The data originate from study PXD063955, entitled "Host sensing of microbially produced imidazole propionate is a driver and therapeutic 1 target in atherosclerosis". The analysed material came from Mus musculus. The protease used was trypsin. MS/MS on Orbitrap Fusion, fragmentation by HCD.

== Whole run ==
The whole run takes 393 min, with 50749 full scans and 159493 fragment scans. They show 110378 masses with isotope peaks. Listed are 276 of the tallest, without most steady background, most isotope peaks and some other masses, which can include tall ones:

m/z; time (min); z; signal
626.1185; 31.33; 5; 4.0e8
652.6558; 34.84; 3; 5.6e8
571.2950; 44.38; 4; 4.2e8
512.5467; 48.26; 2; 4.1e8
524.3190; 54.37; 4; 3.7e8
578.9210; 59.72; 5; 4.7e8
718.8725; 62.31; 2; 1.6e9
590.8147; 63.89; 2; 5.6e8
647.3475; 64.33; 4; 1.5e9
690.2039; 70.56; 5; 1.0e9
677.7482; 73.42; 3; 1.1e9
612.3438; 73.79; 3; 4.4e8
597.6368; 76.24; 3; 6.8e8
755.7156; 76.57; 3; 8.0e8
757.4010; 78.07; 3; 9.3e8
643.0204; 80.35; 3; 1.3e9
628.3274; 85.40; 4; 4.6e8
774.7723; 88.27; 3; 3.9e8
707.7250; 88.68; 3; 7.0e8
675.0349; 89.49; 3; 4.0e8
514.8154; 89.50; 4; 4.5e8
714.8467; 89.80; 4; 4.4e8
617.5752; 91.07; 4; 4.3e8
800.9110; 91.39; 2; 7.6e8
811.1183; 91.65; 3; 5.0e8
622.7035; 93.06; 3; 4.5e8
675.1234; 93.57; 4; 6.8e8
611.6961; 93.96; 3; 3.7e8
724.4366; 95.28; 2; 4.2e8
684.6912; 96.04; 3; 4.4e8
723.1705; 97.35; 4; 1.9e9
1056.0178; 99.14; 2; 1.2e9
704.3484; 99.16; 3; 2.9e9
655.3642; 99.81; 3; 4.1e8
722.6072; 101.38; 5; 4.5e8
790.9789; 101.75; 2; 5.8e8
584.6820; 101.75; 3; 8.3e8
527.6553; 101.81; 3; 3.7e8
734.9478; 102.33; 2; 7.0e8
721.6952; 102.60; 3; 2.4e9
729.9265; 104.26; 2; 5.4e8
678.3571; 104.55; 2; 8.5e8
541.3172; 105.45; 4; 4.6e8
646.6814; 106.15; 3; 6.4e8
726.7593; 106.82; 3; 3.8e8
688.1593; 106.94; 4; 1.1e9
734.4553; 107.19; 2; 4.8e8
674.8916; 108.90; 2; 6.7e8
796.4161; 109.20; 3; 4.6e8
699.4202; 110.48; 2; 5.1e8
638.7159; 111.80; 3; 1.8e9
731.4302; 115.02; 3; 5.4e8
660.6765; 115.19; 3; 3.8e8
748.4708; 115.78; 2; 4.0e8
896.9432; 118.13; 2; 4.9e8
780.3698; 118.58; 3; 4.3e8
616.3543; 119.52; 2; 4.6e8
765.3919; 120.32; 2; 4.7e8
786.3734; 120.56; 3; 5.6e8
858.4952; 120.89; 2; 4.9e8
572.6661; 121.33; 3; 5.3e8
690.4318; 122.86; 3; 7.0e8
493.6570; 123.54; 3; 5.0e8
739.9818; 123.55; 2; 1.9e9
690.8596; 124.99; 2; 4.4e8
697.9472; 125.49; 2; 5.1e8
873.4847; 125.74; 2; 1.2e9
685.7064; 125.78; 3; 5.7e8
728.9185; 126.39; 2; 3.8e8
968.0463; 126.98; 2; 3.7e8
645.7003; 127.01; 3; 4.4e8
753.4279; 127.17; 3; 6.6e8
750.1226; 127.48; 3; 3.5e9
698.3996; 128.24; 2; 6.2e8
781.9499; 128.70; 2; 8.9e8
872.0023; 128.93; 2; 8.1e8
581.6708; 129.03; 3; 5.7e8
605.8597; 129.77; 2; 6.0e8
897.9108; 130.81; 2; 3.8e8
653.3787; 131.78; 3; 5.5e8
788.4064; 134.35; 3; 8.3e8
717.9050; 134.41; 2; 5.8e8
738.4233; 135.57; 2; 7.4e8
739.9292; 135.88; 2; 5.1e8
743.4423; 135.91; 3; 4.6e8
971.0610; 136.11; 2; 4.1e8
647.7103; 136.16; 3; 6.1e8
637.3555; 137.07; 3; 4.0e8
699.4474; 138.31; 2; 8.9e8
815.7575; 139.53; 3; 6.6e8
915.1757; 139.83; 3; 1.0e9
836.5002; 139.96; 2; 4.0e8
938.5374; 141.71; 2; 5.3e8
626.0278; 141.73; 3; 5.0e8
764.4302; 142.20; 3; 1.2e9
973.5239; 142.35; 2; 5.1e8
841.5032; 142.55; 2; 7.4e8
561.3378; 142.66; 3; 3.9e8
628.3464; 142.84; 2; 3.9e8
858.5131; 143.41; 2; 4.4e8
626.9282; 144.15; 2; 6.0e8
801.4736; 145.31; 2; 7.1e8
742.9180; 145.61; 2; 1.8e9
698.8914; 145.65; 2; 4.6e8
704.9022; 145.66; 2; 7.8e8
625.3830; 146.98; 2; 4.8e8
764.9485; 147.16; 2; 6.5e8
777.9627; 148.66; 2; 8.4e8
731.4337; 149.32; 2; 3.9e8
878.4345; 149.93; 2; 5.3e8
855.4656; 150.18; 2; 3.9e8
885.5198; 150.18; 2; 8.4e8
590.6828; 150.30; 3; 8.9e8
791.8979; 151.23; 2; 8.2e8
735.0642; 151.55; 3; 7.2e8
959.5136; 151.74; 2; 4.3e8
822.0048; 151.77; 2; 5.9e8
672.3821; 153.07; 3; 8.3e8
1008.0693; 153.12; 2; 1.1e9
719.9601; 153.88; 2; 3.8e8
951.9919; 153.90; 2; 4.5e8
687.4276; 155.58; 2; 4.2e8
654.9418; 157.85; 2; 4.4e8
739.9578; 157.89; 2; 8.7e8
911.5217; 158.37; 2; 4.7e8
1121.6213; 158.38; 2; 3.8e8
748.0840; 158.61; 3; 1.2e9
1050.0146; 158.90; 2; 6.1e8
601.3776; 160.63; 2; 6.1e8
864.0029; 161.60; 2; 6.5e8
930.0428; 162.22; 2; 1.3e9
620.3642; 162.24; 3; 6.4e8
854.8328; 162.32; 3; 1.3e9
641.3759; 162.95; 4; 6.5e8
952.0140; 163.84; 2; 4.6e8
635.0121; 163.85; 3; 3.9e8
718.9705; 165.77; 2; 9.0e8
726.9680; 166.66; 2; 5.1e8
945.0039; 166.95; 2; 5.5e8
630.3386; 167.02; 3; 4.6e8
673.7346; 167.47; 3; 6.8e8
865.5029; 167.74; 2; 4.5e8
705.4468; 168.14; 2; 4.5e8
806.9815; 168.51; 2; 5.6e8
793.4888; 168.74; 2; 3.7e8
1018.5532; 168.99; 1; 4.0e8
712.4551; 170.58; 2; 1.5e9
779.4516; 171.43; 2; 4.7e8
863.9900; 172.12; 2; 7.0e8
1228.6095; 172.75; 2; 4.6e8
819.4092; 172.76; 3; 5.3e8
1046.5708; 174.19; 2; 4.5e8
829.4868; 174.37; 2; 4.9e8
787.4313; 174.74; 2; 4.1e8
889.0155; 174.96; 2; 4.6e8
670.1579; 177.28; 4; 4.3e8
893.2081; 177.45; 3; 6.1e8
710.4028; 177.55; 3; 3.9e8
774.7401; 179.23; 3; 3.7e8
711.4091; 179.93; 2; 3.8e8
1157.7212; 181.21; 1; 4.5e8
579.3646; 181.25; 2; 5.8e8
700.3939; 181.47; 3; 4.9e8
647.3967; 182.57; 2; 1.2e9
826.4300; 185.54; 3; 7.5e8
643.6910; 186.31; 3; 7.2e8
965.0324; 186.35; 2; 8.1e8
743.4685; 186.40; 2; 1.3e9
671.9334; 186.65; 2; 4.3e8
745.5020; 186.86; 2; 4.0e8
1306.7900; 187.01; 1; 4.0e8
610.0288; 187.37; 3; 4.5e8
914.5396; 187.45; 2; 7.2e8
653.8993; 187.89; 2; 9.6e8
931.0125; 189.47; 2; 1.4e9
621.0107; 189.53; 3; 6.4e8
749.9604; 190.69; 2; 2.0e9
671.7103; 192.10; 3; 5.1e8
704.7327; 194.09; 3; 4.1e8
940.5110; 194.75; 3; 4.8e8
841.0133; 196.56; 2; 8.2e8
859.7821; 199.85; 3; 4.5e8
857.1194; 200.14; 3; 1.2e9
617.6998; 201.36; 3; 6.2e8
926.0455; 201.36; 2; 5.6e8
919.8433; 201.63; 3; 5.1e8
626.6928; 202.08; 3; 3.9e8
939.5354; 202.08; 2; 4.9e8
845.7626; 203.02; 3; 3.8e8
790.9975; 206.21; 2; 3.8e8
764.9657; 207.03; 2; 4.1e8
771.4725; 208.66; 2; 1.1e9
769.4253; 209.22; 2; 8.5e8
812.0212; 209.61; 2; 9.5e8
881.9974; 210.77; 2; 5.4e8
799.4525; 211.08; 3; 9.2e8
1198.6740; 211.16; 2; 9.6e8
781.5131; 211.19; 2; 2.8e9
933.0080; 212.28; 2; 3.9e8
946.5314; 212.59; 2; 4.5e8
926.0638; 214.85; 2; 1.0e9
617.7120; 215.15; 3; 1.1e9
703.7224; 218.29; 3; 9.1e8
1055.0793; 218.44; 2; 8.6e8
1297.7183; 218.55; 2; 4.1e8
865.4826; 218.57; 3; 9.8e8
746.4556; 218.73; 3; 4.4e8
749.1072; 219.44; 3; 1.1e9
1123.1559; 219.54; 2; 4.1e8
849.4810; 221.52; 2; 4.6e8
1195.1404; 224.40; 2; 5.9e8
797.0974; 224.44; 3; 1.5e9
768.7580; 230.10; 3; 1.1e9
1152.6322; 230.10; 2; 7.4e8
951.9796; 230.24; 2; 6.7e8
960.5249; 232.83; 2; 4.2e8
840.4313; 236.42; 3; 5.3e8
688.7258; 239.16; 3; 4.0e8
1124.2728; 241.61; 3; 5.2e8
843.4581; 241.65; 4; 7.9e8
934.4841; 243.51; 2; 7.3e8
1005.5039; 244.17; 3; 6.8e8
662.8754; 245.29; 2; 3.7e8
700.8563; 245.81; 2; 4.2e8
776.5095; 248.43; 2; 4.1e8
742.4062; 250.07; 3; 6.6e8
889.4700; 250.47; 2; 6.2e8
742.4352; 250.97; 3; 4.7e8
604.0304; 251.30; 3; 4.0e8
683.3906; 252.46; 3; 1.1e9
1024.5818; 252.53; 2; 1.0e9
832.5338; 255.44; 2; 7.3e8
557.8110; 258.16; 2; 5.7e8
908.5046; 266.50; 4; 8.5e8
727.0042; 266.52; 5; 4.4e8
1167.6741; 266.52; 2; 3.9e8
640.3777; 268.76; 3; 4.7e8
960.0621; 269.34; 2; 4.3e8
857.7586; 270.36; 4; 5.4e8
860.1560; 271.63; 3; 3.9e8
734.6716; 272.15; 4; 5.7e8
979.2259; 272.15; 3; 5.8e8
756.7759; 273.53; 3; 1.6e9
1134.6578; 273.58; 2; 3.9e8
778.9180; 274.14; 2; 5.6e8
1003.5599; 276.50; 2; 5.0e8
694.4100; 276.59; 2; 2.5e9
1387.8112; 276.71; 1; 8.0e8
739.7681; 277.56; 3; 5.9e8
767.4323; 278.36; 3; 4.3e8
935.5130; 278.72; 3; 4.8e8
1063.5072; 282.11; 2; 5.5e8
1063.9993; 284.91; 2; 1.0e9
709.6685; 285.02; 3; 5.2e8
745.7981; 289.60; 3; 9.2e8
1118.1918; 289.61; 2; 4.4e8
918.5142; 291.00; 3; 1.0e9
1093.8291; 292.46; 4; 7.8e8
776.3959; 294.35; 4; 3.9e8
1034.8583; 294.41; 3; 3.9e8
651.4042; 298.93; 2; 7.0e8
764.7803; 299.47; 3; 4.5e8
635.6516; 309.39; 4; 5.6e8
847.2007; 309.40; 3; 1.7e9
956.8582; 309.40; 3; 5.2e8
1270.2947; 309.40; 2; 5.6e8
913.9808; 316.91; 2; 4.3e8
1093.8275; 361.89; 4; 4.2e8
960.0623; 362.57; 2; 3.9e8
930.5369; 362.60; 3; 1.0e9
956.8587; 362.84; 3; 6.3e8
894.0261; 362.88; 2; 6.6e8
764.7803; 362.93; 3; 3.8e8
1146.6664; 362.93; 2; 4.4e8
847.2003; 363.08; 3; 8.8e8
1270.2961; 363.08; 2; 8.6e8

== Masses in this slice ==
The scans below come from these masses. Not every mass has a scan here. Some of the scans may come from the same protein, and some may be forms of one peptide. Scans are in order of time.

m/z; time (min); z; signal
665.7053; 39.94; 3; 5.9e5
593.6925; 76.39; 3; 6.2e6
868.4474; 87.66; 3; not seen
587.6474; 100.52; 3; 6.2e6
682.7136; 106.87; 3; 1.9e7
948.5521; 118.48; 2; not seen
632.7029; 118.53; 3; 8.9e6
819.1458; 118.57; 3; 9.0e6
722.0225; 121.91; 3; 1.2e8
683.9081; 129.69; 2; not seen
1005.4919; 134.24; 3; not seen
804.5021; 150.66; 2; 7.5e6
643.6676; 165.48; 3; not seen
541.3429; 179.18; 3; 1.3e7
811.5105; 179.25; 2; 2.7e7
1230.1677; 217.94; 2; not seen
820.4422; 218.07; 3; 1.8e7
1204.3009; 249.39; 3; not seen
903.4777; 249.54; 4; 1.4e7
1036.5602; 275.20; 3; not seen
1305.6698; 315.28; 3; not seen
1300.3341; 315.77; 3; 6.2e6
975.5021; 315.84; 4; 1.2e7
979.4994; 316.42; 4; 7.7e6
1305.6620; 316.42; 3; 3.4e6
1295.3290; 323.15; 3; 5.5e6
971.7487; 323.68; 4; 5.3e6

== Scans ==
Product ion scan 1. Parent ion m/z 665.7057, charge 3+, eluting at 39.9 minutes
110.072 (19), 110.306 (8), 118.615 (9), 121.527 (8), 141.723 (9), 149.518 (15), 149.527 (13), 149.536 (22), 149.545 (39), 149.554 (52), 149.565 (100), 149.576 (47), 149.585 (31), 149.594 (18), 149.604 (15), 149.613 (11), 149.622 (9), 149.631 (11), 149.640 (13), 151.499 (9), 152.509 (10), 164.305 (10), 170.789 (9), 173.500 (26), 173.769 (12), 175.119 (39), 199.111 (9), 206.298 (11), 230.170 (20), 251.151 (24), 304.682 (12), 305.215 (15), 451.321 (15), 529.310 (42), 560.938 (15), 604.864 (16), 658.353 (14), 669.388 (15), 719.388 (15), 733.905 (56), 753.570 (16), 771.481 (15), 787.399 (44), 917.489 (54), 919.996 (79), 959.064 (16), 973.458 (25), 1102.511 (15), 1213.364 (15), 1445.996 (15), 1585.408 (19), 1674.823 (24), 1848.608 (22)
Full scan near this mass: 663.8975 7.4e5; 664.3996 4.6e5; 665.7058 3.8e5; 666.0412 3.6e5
Fragment ions: 175.119 is y(1)+, 529.310 is y(5)+, 658.353 is y(6)+, 787.399 is y(7)+, 973.458 is y(9)+, 1102.511 is y(10)+, 604.864 is b(6)++, 669.388 is b(7)++, 733.905 is b(8)++, 305.215 is intact tag
Peptide: [TMTpro]-GK[TMTpro]VEADEEPSAVR
Assignment confidence: 99%
Protein: Proliferation marker protein Ki-67 (Mki67, E9PVX6)

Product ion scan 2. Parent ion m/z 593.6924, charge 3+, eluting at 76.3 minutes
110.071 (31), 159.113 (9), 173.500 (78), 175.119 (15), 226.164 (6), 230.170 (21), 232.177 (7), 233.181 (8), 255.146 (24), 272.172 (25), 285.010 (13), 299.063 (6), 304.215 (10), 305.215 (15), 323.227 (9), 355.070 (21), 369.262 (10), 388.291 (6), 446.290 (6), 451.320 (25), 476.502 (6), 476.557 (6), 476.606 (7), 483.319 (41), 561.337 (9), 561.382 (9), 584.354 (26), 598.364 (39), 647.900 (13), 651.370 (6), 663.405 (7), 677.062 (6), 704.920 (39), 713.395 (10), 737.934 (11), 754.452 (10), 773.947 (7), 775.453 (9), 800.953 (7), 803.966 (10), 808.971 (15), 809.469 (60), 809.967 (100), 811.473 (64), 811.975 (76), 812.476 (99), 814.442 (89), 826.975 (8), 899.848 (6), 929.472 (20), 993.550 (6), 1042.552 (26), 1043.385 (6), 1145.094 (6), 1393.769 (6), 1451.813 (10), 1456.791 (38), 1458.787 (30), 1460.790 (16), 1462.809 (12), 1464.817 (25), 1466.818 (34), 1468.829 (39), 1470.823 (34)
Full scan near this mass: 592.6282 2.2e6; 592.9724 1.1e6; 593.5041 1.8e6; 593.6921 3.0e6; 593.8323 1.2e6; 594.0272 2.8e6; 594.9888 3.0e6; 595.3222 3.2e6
Fragment ions: 175.119 is y(1)+, 272.172 is y(2)+, 584.354 is y(5)+, 713.395 is y(6)+, 814.442 is y(7)+, 929.472 is y(8)+, 1042.552 is y(9)+, 369.262 is b(1)++, 483.319 is b(3)++, 598.364 is b(5)++, 647.900 is b(6)++, 704.920 is b(7)++, 754.452 is b(8)++, 255.146 is y(2)-NH3+, 305.215 is intact tag
Peptide: [TMTpro]-K[TMTpro]LDTEVNVPR
Assignment confidence: 99%
Protein: Proliferation marker protein Ki-67 (Mki67, E9PVX6)

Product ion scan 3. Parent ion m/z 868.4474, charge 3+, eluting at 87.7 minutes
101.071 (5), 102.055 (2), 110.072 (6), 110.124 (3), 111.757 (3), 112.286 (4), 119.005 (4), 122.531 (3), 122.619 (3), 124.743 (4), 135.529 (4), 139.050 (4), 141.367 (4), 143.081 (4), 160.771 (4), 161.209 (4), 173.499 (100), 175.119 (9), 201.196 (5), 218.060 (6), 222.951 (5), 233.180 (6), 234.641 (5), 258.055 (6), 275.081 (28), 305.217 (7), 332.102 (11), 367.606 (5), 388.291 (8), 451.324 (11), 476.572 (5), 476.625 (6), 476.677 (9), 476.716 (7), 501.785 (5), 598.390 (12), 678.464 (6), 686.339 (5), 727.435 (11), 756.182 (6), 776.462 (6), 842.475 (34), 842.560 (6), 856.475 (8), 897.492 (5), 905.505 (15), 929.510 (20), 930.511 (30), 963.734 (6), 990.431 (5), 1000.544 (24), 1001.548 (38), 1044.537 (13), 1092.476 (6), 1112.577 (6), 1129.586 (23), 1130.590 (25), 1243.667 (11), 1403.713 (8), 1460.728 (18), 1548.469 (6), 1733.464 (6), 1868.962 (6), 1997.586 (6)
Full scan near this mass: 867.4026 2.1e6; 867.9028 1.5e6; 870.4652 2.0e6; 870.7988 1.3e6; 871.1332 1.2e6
Fragment ions: 451.324 is y(1)+, 598.390 is y(2)+, 727.435 is y(3)+, 856.475 is y(4)+, 1044.537 is y(6)+, 1130.590 is y(14)++, 776.462 is b(4)+, 905.505 is b(5)+, 501.785 is b(6)++, 101.071 is immonium Q, 102.055 is immonium E, 305.217 is intact tag
Peptide: NTQK[TMTpro]EPISDNQGMEEFK[TMTpro]
Assignment confidence: 99%
Protein: Proliferation marker protein Ki-67 (Mki67, E9PVX6)

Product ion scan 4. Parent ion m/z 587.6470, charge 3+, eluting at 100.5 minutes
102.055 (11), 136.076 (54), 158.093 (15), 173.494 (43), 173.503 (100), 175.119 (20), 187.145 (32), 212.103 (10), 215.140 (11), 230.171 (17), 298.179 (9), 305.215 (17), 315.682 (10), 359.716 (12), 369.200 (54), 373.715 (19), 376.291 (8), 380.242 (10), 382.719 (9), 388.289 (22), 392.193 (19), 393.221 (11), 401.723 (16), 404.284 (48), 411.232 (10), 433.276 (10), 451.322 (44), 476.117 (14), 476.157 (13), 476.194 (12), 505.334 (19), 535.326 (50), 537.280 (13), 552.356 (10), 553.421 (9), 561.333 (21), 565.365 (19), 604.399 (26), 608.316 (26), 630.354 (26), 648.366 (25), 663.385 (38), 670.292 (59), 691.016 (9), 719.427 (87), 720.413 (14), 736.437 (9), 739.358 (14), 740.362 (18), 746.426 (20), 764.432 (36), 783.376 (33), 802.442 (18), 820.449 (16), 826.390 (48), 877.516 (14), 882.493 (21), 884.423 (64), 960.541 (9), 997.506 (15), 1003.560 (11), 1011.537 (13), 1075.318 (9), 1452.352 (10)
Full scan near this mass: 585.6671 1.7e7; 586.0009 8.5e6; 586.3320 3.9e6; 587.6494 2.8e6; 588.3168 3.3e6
Fragment ions: 175.119 is y(1)+, 369.200 is y(3)+, 670.292 is y(6)+, 783.376 is y(7)+, 392.193 is y(7)++, 884.423 is y(8)+, 997.506 is y(9)+, 404.284 is b(1)+, 535.326 is b(2)+, 663.385 is b(3)+, 764.432 is b(4)+, 877.516 is b(5)+, 158.093 is y(1)-NH3+, 746.426 is b(4)-H2O+, 376.291 is a(1)+, 736.437 is a(4)+, 102.055 is immonium E, 305.215 is intact tag
Peptide: [TMTpro]-VMQTLTLGEDHGR
Assignment confidence: 99%
Protein: Proliferation marker protein Ki-67 (Mki67, E9PVX6)
Apparently also in the isolation window: [TMTpro]-AGAGSATLSMAYAGAR, charge 3, m/z 586.97; its peaks: 433.276 is b(2)+, 537.280 is y(5)+, 561.333 is b(4)+, 608.316 is y(6)+, 648.366 is b(5)+, 739.358 is y(7)+, 820.449 is b(7)+, 826.390 is y(8)+

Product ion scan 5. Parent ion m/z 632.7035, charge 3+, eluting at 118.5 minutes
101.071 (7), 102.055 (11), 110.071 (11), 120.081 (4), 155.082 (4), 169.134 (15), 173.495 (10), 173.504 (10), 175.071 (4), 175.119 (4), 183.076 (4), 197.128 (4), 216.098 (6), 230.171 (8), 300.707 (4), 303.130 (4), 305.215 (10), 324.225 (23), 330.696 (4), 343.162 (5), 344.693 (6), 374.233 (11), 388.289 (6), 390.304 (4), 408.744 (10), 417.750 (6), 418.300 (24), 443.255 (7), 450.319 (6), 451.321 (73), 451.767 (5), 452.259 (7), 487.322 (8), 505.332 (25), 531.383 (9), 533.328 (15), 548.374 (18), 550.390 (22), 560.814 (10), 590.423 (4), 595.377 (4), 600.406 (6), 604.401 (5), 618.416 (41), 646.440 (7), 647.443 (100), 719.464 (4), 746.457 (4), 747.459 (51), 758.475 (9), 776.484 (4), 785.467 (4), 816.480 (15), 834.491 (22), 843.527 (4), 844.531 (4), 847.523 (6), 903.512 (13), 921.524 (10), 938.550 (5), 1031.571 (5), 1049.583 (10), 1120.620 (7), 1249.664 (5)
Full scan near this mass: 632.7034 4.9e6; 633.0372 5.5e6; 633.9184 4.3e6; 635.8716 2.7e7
Fragment ions: 451.321 is y(1)+, 550.390 is y(2)+, 647.443 is y(3)+, 324.225 is y(3)++, 776.484 is y(4)+, 847.523 is y(5)+, 418.300 is b(1)+, 505.332 is b(2)+, 618.416 is b(3)+, 747.459 is b(4)+, 834.491 is b(5)+, 921.524 is b(6)+, 1049.583 is b(7)+, 1120.620 is b(8)+, 1249.664 is b(9)+, 758.475 is y(4)-H2O+, 487.322 is b(2)-H2O+, 600.406 is b(3)-H2O+, 816.480 is b(5)-H2O+, 903.512 is b(6)-H2O+, 1031.571 is b(7)-H2O+, 390.304 is a(1)+, 590.423 is a(3)+, 719.464 is a(4)+, 169.134 is int. PV-CO, 175.071 is int. SS, 197.128 is int. PV, 216.098 is int. SQ, 303.130 is int. SSQ, 101.071 is immonium Q, 102.055 is immonium E, 305.215 is intact tag
Peptide: [TMTpro]-ISLESSQAEPVK[TMTpro]
Assignment confidence: 99%
Protein: Proliferation marker protein Ki-67 (Mki67, E9PVX6)

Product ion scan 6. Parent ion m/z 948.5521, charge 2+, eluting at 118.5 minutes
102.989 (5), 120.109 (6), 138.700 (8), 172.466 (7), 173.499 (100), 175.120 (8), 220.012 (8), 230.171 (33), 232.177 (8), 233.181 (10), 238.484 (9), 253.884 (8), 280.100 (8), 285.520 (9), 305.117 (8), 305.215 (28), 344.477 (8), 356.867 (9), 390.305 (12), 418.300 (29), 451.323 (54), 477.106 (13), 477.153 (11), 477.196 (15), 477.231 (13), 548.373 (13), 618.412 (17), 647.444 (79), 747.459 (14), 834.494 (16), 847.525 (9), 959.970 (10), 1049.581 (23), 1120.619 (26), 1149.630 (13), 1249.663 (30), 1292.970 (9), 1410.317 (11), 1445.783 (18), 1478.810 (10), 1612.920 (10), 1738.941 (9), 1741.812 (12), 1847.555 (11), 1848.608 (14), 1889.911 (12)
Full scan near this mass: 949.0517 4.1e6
Same neutral mass as scan 5, in a different charge state and at about the same time. Recurring here: that scan's b(4)+, b(5)+, b(7)+, b(8)+, b(9)+, y(1)+, y(3)+ and y(5)+.
Fragment ions: 451.323 is y(1)+, 647.444 is y(3)+, 847.525 is y(5)+, 1478.810 is y(11)+, 418.300 is b(1)+, 618.412 is b(3)+, 747.459 is b(4)+, 834.494 is b(5)+, 1049.581 is b(7)+, 1120.619 is b(8)+, 1249.663 is b(9)+, 1445.783 is b(11)+, 390.305 is a(1)+, 305.215 is intact tag
Peptide: [TMTpro]-ISLESSQAEPVK[TMTpro]
Assignment confidence: 99%
Protein: Proliferation marker protein Ki-67 (Mki67, E9PVX6)

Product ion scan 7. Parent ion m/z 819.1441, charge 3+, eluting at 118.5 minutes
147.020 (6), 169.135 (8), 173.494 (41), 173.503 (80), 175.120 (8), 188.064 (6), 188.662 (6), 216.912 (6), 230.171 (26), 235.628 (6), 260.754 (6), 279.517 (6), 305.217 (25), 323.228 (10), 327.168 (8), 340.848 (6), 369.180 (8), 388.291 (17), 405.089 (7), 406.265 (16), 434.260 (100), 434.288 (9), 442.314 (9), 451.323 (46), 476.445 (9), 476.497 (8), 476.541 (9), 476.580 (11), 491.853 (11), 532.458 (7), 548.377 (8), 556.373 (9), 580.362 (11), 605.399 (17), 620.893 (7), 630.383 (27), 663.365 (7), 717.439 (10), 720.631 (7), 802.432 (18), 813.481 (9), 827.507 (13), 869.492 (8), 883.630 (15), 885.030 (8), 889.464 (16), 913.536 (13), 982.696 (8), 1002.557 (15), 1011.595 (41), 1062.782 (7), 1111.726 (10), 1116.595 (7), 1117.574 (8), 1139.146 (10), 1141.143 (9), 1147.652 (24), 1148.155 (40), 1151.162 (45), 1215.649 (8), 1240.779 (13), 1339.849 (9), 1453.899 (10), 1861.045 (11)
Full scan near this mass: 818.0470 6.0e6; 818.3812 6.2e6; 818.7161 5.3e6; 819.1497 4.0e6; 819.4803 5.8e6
Fragment ions: 451.323 is y(1)+, 883.630 is y(2)+, 442.314 is y(2)++, 982.696 is y(3)+, 491.853 is y(3)++, 1111.726 is y(4)+, 556.373 is y(4)++, 1240.779 is y(5)+, 620.893 is y(5)++, 1339.849 is y(6)+, 1453.899 is y(7)+, 827.507 is y(9)++, 885.030 is y(10)++, 913.536 is y(11)++, 1011.595 is y(13)++, 434.260 is b(1)+, 630.383 is b(3)+, 802.432 is b(5)+, 889.464 is b(6)+, 1002.557 is b(7)+, 1116.595 is b(8)+, 1215.649 is b(9)+, 406.265 is a(1)+, 813.481 is precursor-NH3+++, 369.180 is int. PVGD, 305.217 is intact tag
Peptide: [TMTpro]-EPVGDSINVEEVK[TMTpro]K[TMTpro]
Assignment confidence: 99%
Protein: Proliferation marker protein Ki-67 (Mki67, E9PVX6)

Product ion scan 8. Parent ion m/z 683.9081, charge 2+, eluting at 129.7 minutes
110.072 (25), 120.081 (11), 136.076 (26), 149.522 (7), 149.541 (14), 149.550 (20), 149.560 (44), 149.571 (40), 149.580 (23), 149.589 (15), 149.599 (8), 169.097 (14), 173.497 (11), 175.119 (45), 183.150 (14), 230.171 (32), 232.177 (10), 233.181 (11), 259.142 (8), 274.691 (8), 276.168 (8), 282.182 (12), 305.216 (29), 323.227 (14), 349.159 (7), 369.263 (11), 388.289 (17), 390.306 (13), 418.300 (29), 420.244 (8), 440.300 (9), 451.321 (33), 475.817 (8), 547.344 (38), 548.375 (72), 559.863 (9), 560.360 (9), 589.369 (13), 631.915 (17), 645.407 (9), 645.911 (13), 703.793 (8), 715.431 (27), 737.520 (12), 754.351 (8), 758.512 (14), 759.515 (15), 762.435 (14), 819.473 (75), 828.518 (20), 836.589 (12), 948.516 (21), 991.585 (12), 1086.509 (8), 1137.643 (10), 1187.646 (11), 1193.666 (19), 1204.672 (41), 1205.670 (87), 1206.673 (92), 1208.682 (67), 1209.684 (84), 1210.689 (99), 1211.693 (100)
Fragment ions: 175.119 is y(1)+, 276.168 is y(2)+, 819.473 is y(7)+, 948.516 is y(8)+, 418.300 is b(1)+, 547.344 is b(2)+, 715.431 is b(4)+, 828.518 is b(5)+, 991.585 is b(6)+, 259.142 is y(2)-NH3+, 390.306 is a(1)+, 136.076 is immonium Y, 305.216 is intact tag
Peptide: [TMTpro]-LEPAIYVTR with an M+1 precursor
Assignment confidence: 99%
Protein: Proliferation marker protein Ki-67 (Mki67, E9PVX6)

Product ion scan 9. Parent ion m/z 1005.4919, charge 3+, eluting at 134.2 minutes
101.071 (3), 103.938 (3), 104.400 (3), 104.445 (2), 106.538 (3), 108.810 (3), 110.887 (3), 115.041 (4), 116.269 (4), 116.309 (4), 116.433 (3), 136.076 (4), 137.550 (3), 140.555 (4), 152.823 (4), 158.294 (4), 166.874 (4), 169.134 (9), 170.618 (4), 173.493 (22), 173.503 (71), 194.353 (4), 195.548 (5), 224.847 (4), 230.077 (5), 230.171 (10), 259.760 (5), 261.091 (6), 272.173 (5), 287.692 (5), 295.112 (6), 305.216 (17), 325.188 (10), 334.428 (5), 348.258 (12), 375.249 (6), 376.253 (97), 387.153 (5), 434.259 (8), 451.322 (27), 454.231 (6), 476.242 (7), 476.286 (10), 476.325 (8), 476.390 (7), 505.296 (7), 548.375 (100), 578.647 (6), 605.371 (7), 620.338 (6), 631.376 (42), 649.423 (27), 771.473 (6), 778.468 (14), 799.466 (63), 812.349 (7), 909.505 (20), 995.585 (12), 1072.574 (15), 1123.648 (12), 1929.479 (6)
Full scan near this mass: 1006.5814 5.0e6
Fragment ions: 451.322 is y(1)+, 548.375 is y(2)+, 649.423 is y(3)+, 778.468 is y(4)+, 909.505 is y(5)+, 1072.574 is y(6)+, 376.253 is b(1)+, 631.376 is b(4)+, 799.466 is b(6)+, 995.585 is b(8)+, 1123.648 is b(9)+, 348.258 is a(1)+, 771.473 is a(6)+, 230.077 is int. ND, 261.091 is int. ME, 295.112 is int. YM, 325.188 is int. PVQ, 387.153 is int. QEE, 454.231 is int. PVQE, 101.071 is immonium Q, 136.076 is immonium Y, 305.216 is intact tag
Peptide: [TMTpro]-APGTPAPVQEENDC[Carbamidomethyl]TAYMETPK[TMTpro]
Assignment confidence: 99%
Protein: Proliferation marker protein Ki-67 (Mki67, E9PVX6)

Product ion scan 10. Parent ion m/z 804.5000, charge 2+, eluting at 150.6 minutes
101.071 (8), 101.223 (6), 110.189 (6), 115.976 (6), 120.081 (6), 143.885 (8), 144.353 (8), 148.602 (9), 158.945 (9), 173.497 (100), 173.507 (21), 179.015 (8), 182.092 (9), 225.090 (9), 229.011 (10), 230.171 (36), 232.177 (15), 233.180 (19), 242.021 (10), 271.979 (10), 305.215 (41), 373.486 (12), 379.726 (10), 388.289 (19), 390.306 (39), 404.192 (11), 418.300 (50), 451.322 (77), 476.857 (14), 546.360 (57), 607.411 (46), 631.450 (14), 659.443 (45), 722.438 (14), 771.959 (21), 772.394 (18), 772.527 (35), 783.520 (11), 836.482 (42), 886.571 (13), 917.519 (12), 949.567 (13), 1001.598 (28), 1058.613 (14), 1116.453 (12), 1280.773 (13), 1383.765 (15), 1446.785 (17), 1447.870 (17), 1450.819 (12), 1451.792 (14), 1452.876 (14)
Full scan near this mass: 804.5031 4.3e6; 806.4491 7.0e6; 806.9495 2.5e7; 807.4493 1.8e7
Fragment ions: 451.322 is y(1)+, 607.411 is y(3)+, 722.438 is y(4)+, 836.482 is y(5)+, 949.567 is y(6)+, 418.300 is b(1)+, 546.360 is b(2)+, 659.443 is b(3)+, 772.527 is b(4)+, 886.571 is b(5)+, 1001.598 is b(6)+, 1058.613 is b(7)+, 390.306 is a(1)+, 631.450 is a(3)+, 101.071 is immonium Q, 305.215 is intact tag
Peptide: [TMTpro]-IQLINDGVK[TMTpro]
Assignment confidence: 99%
Protein: Proliferation marker protein Ki-67 (Mki67, E9PVX6)

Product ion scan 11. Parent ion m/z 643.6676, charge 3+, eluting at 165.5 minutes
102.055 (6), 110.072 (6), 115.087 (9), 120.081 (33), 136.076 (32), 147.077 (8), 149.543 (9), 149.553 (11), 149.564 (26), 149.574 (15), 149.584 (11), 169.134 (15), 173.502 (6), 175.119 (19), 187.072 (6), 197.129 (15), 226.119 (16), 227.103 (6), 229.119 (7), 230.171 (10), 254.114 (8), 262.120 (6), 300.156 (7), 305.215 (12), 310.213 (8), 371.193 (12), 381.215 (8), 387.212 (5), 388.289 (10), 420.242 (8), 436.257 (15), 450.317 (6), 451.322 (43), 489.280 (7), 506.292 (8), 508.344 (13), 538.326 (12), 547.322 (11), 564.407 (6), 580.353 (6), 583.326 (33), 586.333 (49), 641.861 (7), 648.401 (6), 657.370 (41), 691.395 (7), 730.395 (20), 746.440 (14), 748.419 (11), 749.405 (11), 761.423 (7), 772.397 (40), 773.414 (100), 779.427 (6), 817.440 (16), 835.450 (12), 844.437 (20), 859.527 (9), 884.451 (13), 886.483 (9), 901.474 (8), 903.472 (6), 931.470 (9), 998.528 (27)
Fragment ions: 175.119 is y(1)+, 547.322 is y(5)+, 773.414 is y(7)+, 387.212 is y(7)++, 901.474 is y(8)+, 998.528 is y(9)+, 436.257 is b(1)+, 583.326 is b(2)+, 730.395 is b(3)+, 844.437 is b(4)+, 931.470 is b(5)+, 884.451 is y(8)-NH3+, 903.472 is a(5)+, 102.055 is immonium E, 120.081 is immonium F, 305.215 is intact tag
Peptide: [TMTpro]-MFFNSPQPESAITR
Assignment confidence: 99%
Protein: Proliferation marker protein Ki-67 (Mki67, E9PVX6)

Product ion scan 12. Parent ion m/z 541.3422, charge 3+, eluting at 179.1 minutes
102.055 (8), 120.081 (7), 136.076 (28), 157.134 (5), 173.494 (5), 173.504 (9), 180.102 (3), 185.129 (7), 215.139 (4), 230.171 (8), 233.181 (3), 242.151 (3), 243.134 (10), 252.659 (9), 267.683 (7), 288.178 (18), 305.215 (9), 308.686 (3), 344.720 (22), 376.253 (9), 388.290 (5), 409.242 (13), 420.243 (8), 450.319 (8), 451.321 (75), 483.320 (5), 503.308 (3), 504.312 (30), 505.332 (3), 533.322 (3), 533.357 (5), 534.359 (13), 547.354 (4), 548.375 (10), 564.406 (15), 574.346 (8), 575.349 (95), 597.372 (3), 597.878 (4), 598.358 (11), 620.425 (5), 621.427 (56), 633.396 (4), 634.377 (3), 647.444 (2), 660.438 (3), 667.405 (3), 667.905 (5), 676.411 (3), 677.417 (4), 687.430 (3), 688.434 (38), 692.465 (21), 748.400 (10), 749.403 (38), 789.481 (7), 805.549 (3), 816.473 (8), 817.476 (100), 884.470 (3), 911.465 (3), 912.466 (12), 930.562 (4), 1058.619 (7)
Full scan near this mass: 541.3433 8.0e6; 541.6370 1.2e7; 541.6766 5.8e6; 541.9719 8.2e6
Fragment ions: 451.321 is y(1)+, 564.406 is y(2)+, 621.427 is y(3)+, 692.465 is y(4)+, 805.549 is y(5)+, 376.253 is b(1)+, 504.312 is b(2)+, 575.349 is b(3)+, 688.434 is b(4)+, 817.476 is b(5)+, 930.562 is b(6)+, 1058.619 is b(8)+, 547.354 is a(3)+, 660.438 is a(4)+, 789.481 is a(5)+, 157.134 is int. AL-CO, 185.129 is int. AL, 215.139 is int. LE-CO, 242.151 is int. LAG, 243.134 is int. LE, 102.055 is immonium E, 305.215 is intact tag
Peptide: [TMTpro]-AQALELAGLK[TMTpro]
Assignment confidence: 99%
Protein: Proliferation marker protein Ki-67 (Mki67, E9PVX6)

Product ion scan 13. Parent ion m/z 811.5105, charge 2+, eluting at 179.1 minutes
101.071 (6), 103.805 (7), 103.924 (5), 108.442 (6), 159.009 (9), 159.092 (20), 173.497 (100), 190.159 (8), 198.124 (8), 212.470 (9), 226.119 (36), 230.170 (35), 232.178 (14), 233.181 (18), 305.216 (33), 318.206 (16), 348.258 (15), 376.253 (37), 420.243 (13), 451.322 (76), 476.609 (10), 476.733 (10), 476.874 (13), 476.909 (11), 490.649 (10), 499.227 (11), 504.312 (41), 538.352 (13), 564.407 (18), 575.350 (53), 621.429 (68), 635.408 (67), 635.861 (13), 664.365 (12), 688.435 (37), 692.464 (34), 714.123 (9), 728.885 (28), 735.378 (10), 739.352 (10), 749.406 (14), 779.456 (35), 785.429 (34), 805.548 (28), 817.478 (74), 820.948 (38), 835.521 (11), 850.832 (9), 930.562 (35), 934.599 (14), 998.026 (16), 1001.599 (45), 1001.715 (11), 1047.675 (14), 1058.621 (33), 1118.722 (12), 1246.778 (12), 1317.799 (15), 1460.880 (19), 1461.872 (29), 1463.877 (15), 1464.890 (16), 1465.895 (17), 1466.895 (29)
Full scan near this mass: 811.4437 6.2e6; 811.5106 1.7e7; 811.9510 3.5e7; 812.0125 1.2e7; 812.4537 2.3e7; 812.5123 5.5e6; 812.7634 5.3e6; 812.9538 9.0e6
Same neutral mass as scan 12, in a different charge state and at about the same time. Shared peaks include that scan's b(5)+, b(6)+, b(8)+, y(1)+, y(2)+, y(3)+, y(4)+ and y(5)+.
Fragment ions: 451.322 is y(1)+, 564.407 is y(2)+, 621.429 is y(3)+, 692.464 is y(4)+, 805.548 is y(5)+, 934.599 is y(6)+, 1047.675 is y(7)+, 1118.722 is y(8)+, 1246.778 is y(9)+, 376.253 is b(1)+, 504.312 is b(2)+, 575.350 is b(3)+, 688.435 is b(4)+, 817.478 is b(5)+, 930.562 is b(6)+, 1001.599 is b(7)+, 1058.621 is b(8)+, 348.258 is a(1)+, 101.071 is immonium Q, 305.216 is intact tag
Peptide: [TMTpro]-AQALELAGLK[TMTpro]
Assignment confidence: 99%
Protein: Proliferation marker protein Ki-67 (Mki67, E9PVX6)

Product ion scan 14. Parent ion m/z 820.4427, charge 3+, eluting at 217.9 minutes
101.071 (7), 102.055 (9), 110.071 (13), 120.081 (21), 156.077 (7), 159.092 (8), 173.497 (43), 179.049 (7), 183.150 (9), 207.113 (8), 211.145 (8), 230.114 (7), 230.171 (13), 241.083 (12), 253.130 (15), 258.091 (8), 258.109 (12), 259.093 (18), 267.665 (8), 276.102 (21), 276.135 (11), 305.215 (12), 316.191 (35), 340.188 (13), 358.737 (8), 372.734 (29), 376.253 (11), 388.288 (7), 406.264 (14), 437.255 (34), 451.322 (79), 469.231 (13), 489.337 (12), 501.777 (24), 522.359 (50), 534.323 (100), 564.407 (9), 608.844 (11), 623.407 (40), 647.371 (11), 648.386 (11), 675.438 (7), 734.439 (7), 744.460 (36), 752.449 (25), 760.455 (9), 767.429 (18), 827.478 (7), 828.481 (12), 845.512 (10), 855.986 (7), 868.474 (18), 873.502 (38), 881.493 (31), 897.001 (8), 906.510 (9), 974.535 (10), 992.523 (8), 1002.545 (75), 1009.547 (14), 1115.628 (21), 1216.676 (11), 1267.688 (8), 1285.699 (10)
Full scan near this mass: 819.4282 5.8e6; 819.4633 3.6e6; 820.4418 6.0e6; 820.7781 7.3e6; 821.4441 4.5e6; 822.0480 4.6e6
Fragment ions: 451.322 is y(1)+, 522.359 is y(2)+, 623.407 is y(3)+, 752.449 is y(4)+, 881.493 is y(5)+, 1009.547 is y(6)+, 406.264 is b(1)+, 534.323 is b(2)+, 744.460 is b(4)+, 873.502 is b(5)+, 1002.545 is b(6)+, 1115.628 is b(7)+, 1216.676 is b(8)+, 734.439 is y(4)-H2O+, 992.523 is y(6)-NH3+, 1285.699 is b(9)-H2O+, 845.512 is a(5)+, 183.150 is int. PL-CO, 211.145 is int. PL, 230.114 is int. QE-CO, 241.083 is int. EE-H2O, 258.109 is int. QE, 259.093 is int. EE, 276.135 is int. FQ, 340.188 is int. PLE, 469.231 is int. PLEE, 101.071 is immonium Q, 102.055 is immonium E, 120.081 is immonium F, 305.215 is intact tag
Peptide: [TMTpro]-TQPLEELTSFQEETAK[TMTpro]
Assignment confidence: 99%
Protein: Proliferation marker protein Ki-67 (Mki67, E9PVX6)

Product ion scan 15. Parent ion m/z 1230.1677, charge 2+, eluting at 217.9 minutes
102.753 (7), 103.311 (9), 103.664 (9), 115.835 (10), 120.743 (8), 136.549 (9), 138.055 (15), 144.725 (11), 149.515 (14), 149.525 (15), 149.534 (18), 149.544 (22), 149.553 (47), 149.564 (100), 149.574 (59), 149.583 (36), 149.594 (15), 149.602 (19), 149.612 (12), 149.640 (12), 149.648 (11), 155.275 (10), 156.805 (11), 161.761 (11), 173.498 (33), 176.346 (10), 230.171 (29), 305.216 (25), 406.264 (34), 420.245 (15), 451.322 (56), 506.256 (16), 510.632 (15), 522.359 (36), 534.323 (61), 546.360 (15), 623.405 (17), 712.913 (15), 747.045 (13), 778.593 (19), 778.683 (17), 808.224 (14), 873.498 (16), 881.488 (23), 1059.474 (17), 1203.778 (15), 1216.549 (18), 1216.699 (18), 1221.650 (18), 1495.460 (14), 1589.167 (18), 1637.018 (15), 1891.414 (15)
Same neutral mass as scan 14, in a different charge state and at about the same time. Shared peaks include scan 14's b(1)+, b(2)+, b(5)+, y(1)+, y(2)+, y(3)+ and y(5)+.
Fragment ions: 451.322 is y(1)+, 522.359 is y(2)+, 623.405 is y(3)+, 881.488 is y(5)+, 406.264 is b(1)+, 534.323 is b(2)+, 873.498 is b(5)+, 1221.650 is precursor-NH3++, 305.216 is intact tag
Peptide: [TMTpro]-TQPLEELTSFQEETAK[TMTpro]
Assignment confidence: 90%
Protein: Proliferation marker protein Ki-67 (Mki67, E9PVX6)

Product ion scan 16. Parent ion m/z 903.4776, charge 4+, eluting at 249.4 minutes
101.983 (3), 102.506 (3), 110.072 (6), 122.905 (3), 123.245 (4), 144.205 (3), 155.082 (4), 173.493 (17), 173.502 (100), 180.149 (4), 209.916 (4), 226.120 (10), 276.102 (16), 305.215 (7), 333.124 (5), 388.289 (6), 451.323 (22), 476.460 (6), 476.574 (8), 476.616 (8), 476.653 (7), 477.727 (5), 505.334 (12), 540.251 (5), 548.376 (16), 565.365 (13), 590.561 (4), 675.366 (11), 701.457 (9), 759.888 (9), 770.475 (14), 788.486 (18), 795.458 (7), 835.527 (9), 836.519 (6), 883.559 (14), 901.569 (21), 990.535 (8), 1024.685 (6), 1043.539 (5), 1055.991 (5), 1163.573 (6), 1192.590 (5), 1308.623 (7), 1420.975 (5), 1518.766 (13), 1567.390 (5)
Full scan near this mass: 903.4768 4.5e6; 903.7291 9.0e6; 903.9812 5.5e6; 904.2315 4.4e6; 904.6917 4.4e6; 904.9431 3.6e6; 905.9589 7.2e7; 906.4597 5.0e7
Fragment ions: 451.323 is y(1)+, 565.365 is y(2)+, 795.458 is y(4)+, 1308.623 is y(9)+, 1518.766 is y(11)+, 759.888 is y(11)++, 505.334 is b(2)+, 701.457 is b(4)+, 788.486 is b(5)+, 901.569 is b(6)+, 990.535 is b(16)++, 770.475 is b(5)-H2O+, 883.559 is b(6)-H2O+, 333.124 is int. C[Carbamidomethyl]AT, 110.072 is immonium H, 305.215 is intact tag
Peptide: [TMTpro]-ISPVSLPQC[Carbamidomethyl]ATGEVVHIPIGPEDDTENK[TMTpro]
Assignment confidence: 90%
Protein: Proliferation marker protein Ki-67 (Mki67, E9PVX6)

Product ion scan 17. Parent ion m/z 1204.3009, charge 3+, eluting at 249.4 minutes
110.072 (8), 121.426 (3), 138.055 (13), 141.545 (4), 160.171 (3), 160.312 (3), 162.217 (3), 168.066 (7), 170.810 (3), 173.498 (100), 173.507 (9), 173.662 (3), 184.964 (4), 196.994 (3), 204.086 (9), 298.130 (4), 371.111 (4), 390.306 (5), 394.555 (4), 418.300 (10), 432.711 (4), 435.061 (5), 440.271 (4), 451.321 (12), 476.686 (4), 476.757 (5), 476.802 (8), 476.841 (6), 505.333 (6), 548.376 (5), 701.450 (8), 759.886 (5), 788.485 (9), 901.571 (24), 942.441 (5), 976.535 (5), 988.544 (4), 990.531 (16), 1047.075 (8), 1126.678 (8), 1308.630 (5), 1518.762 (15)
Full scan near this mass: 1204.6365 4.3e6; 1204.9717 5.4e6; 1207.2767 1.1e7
The same neutral mass as scan 16, in a different charge state and at about the same time. Shared peaks include that scan's b(4)+, b(5)+, b(6)+, b(16)++, y(1)+, y(9)+, y(11)+ and y(11)++.
Fragment ions: 451.321 is y(1)+, 1308.630 is y(9)+, 1518.762 is y(11)+, 759.886 is y(11)++, 418.300 is b(1)+, 505.333 is b(2)+, 701.450 is b(4)+, 788.485 is b(5)+, 901.571 is b(6)+, 1126.678 is b(8)+, 990.531 is b(16)++, 1047.075 is b(17)++, 390.306 is a(1)+, 110.072 is immonium H
Peptide: [TMTpro]-ISPVSLPQC[Carbamidomethyl]ATGEVVHIPIGPEDDTENK[TMTpro]
Assignment confidence: 90%
Protein: Proliferation marker protein Ki-67 (Mki67, E9PVX6)

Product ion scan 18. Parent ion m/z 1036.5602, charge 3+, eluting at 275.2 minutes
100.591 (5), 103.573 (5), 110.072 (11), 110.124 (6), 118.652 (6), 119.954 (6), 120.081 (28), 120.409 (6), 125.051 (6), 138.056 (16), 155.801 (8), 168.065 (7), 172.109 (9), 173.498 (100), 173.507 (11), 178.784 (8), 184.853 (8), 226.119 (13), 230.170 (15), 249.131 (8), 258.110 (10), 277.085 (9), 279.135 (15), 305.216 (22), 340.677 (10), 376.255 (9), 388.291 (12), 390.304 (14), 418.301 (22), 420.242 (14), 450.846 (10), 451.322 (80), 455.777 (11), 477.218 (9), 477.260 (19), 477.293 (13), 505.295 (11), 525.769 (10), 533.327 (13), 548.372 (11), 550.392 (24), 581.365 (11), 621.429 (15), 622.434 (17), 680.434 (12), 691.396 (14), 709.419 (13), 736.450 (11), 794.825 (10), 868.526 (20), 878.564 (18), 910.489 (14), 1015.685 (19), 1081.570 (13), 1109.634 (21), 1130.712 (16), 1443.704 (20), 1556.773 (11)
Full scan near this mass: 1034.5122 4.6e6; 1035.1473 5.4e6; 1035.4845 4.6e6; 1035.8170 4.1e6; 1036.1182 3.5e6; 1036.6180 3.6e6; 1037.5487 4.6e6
Fragment ions: 451.322 is y(1)+, 550.392 is y(2)+, 1015.685 is y(7)+, 1130.712 is y(8)+, 420.242 is b(1)+, 533.327 is b(2)+, 691.396 is b(4)+, 1443.704 is b(10)+, 110.072 is immonium H, 120.081 is immonium F, 305.216 is intact tag
Peptide: [TMTpro]-DITGFQDSFQIPDHAN[Deamidated]GPLVVVK[TMTpro] with an M+1 precursor
Assignment confidence: 90%
Protein: Proliferation marker protein Ki-67 (Mki67, E9PVX6)

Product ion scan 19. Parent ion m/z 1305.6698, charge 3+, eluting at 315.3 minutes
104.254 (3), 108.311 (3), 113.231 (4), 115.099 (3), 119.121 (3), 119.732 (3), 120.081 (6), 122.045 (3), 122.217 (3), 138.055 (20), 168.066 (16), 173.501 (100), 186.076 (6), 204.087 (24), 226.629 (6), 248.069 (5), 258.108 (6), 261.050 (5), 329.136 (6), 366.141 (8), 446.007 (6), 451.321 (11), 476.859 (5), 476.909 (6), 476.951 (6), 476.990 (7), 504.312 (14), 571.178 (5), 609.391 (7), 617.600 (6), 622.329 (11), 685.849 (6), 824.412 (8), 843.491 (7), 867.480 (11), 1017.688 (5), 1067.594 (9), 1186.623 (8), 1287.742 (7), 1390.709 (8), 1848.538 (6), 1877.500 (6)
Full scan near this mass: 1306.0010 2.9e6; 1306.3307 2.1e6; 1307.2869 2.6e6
Fragment ions: 451.321 is y(1)+, 609.391 is y(3)+, 867.480 is y(5)+, 1067.594 is y(7)+, 504.312 is b(2)+, 843.491 is b(5)+, 1186.623 is b(8)+, 1390.709 is b(10)+, 120.081 is immonium F
Peptide: [TMTpro]-AQPLEDLDGFQELFQTPAGANDSVTVEESAK[TMTpro]
Assignment confidence: 90%
Protein: Proliferation marker protein Ki-67 (Mki67, E9PVX6)

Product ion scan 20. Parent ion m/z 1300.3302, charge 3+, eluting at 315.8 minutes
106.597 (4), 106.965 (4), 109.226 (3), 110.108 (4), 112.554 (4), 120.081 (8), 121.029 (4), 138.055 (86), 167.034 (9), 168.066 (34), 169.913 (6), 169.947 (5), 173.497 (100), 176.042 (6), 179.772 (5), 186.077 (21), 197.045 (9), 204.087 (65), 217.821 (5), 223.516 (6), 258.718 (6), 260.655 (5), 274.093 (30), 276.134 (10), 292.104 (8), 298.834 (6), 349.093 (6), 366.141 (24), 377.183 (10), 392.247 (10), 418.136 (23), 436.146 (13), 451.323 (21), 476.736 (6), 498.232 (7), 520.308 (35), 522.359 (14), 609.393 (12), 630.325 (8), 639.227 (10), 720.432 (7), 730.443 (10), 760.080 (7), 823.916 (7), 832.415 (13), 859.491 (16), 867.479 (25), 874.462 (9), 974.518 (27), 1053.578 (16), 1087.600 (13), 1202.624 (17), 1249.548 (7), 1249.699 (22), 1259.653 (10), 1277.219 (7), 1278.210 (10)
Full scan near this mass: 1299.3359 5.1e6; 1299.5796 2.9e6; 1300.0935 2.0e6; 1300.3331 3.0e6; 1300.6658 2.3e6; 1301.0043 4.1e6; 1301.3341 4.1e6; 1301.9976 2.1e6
Fragment ions: 451.323 is y(1)+, 522.359 is y(2)+, 609.393 is y(3)+, 867.479 is y(5)+, 1053.578 is y(7)+, 1249.699 is y(9)+, 392.247 is b(1)+, 520.308 is b(2)+, 730.443 is b(4)+, 859.491 is b(5)+, 974.518 is b(6)+, 1087.600 is b(7)+, 1202.624 is b(8)+, 1259.653 is b(9)+, 720.432 is y(4)-H2O+, 377.183 is int. FQT, 498.232 is int. PAGASN, 120.081 is immonium F
Peptide: [TMTpro]-SQPLEDLDGFQELFQTPAGASNPVSVEESAK[TMTpro]
Assignment confidence: 90%
Protein: Proliferation marker protein Ki-67 (Mki67, E9PVX6)

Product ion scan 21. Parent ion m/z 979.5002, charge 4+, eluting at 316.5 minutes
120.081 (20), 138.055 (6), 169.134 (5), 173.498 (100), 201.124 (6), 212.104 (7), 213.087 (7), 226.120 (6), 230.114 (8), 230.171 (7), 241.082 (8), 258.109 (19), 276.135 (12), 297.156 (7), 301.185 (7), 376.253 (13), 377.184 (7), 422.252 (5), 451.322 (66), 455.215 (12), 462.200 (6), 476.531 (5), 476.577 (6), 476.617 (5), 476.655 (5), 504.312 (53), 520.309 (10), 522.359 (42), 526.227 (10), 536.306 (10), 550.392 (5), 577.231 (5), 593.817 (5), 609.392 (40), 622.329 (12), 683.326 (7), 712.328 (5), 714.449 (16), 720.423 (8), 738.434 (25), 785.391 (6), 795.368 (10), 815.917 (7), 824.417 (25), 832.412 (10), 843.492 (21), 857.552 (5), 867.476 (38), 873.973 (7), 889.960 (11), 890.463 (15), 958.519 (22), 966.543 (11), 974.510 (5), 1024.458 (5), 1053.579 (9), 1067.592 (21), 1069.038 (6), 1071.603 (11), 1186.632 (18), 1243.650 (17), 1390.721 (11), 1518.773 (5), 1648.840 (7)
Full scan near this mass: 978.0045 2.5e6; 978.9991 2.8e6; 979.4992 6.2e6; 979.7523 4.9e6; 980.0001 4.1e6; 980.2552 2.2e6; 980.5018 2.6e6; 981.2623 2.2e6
The same neutral mass as scan 19, at another charge. Recurring here: scan 19's b(2)+, b(5)+, b(8)+, b(10)+, y(1)+, y(3)+, y(5)+ and y(7)+.
Fragment ions: 451.322 is y(1)+, 522.359 is y(2)+, 609.392 is y(3)+, 738.434 is y(4)+, 867.476 is y(5)+, 966.543 is y(6)+, 1067.592 is y(7)+, 889.960 is y(15)++, 376.253 is b(1)+, 504.312 is b(2)+, 714.449 is b(4)+, 843.492 is b(5)+, 958.519 is b(6)+, 1071.603 is b(7)+, 1186.632 is b(8)+, 1243.650 is b(9)+, 1390.721 is b(10)+, 1518.773 is b(11)+, 720.423 is y(4)-H2O+, 1069.038 is y(18)-H2O++, 201.124 is int. VT, 212.104 is int. QT-H2O, 226.120 is int. QP, 230.114 is int. QT, 258.109 is int. QE, 276.135 is int. FQ, 297.156 is int. PAGA, 377.184 is int. FQT, 455.215 is int. PLED, 462.200 is int. GFQE, 526.227 is int. PAGAND, 683.326 is int. PLEDLD, 120.081 is immonium F, 890.463 is y(15)++ M+1
Peptide: [TMTpro]-AQPLEDLDGFQELFQTPAGANDSVTVEESAK[TMTpro]
Assignment confidence: 99%
Protein: Proliferation marker protein Ki-67 (Mki67, E9PVX6)

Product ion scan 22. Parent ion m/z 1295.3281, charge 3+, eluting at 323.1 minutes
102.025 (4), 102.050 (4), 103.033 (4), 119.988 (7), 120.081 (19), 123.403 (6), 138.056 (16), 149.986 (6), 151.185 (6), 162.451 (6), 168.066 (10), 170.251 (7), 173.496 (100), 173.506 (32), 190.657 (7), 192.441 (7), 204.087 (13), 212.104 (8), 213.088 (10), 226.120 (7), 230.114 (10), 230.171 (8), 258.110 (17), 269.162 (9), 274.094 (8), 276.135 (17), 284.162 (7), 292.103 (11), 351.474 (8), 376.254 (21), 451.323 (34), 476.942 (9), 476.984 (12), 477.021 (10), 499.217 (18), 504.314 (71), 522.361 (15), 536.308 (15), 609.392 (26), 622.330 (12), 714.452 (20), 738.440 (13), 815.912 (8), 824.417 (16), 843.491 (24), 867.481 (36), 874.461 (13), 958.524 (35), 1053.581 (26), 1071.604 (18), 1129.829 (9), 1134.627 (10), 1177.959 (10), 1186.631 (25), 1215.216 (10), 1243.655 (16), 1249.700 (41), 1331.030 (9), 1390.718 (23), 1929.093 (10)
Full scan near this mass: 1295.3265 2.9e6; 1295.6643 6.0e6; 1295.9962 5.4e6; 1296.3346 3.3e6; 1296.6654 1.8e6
Fragment ions: 451.323 is y(1)+, 522.361 is y(2)+, 609.392 is y(3)+, 738.440 is y(4)+, 867.481 is y(5)+, 1053.581 is y(7)+, 1249.700 is y(9)+, 874.461 is y(15)++, 376.254 is b(1)+, 504.314 is b(2)+, 714.452 is b(4)+, 843.491 is b(5)+, 958.524 is b(6)+, 1071.604 is b(7)+, 1186.631 is b(8)+, 1243.655 is b(9)+, 1390.718 is b(10)+, 212.104 is int. QT-H2O, 213.088 is int. DP, 226.120 is int. QP, 230.114 is int. QT, 258.110 is int. QE, 276.135 is int. FQ, 284.162 is int. PVS, 499.217 is int. PAGASD, 120.081 is immonium F
Peptide: [TMTpro]-AQPLEDLDGFQELFQTPAGASDPVSVEESAK[TMTpro]
Assignment confidence: 99%
Protein: Proliferation marker protein Ki-67 (Mki67, E9PVX6)

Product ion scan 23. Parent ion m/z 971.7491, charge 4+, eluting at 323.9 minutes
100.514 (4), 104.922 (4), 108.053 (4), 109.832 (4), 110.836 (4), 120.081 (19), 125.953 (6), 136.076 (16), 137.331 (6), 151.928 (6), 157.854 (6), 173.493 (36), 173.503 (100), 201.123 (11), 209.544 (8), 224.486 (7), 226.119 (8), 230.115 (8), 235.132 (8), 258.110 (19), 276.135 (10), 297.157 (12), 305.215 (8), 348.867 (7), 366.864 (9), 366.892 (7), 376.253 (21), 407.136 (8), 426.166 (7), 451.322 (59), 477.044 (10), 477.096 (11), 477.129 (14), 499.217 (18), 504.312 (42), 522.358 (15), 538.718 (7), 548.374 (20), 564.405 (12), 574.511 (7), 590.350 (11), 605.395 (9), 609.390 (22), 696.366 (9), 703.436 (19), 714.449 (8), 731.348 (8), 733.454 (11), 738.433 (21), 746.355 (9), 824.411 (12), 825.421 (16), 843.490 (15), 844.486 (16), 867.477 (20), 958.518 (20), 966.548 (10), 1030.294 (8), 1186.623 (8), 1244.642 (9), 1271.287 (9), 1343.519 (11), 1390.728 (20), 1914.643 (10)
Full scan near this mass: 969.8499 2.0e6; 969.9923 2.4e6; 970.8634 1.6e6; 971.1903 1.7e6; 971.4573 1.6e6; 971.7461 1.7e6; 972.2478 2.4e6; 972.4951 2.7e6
Same neutral mass as scan 22, in a different charge state. Recurring here: scan 22's b(6)+, b(8)+, b(10)+, y(1)+, y(2)+, y(3)+, y(4)+ and y(5)+.
Fragment ions: 451.322 is y(1)+, 522.358 is y(2)+, 609.390 is y(3)+, 738.433 is y(4)+, 867.477 is y(5)+, 966.548 is y(6)+, 376.253 is b(1)+, 504.312 is b(2)+, 714.449 is b(4)+, 843.490 is b(5)+, 958.518 is b(6)+, 1186.623 is b(8)+, 1390.728 is b(10)+, 226.119 is int. PAG, 297.157 is int. PAGA, 499.217 is int. PAGASD, 120.081 is immonium F, 305.215 is intact tag, 844.486 is b(5)+ M+1
Peptide: [TMTpro]-AQPLEDLDGFQELFQTPAGASDPVSVEESAK[TMTpro]
Assignment confidence: 90%
Protein: Proliferation marker protein Ki-67 (Mki67, E9PVX6)

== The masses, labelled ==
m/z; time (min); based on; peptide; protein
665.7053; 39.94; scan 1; [TMTpro]-GK[TMTpro]VEADEEPSAVR; Mki67
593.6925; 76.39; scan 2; [TMTpro]-K[TMTpro]LDTEVNVPR; Mki67
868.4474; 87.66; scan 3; NTQK[TMTpro]EPISDNQGMEEFK[TMTpro]; Mki67
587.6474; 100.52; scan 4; [TMTpro]-VMQTLTLGEDHGR; Mki67
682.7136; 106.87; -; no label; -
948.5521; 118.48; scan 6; [TMTpro]-ISLESSQAEPVK[TMTpro]; Mki67
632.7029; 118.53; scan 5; [TMTpro]-ISLESSQAEPVK[TMTpro]; Mki67
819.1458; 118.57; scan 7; [TMTpro]-EPVGDSINVEEVK[TMTpro]K[TMTpro]; Mki67
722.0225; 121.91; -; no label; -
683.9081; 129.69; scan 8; [TMTpro]-LEPAIYVTR with an M+1 precursor; Mki67
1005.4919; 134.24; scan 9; [TMTpro]-APGTPAPVQEENDC[Carbamidomethyl]TAYMETPK[TMTpro]; Mki67
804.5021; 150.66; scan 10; [TMTpro]-IQLINDGVK[TMTpro]; Mki67
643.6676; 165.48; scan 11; [TMTpro]-MFFNSPQPESAITR; Mki67
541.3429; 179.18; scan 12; [TMTpro]-AQALELAGLK[TMTpro]; Mki67
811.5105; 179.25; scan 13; [TMTpro]-AQALELAGLK[TMTpro]; Mki67
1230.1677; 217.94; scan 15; [TMTpro]-TQPLEELTSFQEETAK[TMTpro]; Mki67
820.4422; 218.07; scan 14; [TMTpro]-TQPLEELTSFQEETAK[TMTpro]; Mki67
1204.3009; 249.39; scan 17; [TMTpro]-ISPVSLPQC[Carbamidomethyl]ATGEVVHIPIGPEDDTENK[TMTpro]; Mki67
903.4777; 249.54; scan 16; [TMTpro]-ISPVSLPQC[Carbamidomethyl]ATGEVVHIPIGPEDDTENK[TMTpro]; Mki67
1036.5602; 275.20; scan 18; [TMTpro]-DITGFQDSFQIPDHAN[Deamidated]GPLVVVK[TMTpro] with an M+1 precursor; Mki67
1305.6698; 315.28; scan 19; [TMTpro]-AQPLEDLDGFQELFQTPAGANDSVTVEESAK[TMTpro]; Mki67
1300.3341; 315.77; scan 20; [TMTpro]-SQPLEDLDGFQELFQTPAGASNPVSVEESAK[TMTpro]; Mki67
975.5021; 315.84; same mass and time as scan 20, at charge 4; [TMTpro]-SQPLEDLDGFQELFQTPAGASNPVSVEESAK[TMTpro]; Mki67
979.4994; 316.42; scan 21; [TMTpro]-AQPLEDLDGFQELFQTPAGANDSVTVEESAK[TMTpro]; Mki67
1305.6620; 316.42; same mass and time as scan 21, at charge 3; [TMTpro]-AQPLEDLDGFQELFQTPAGANDSVTVEESAK[TMTpro]; Mki67
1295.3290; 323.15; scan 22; [TMTpro]-AQPLEDLDGFQELFQTPAGASDPVSVEESAK[TMTpro]; Mki67
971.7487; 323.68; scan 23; [TMTpro]-AQPLEDLDGFQELFQTPAGASDPVSVEESAK[TMTpro]; Mki67

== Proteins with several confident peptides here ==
- Scans 1, 2, 3, 4, 5, 6, 7, 8, 9, 10, 11, 12, 13, 14, 15, 16, 17, 18, 19, 20, 21, 22 and 23: 17 peptides of Proliferation marker protein Ki-67 (Mki67, E9PVX6). These scans cover residues 1231-1242, 1320-1350, 1397-1418, 1439-1461, 1465-1478, 1733-1760, 1909-1939, 2268-2298, 2345-2357, 2370-2378, 2491-2500, 2585-2601, 2628-2643, 2667-2675, 2695-2708, 2734-2743 and 2789-2801 of its 3177 residues.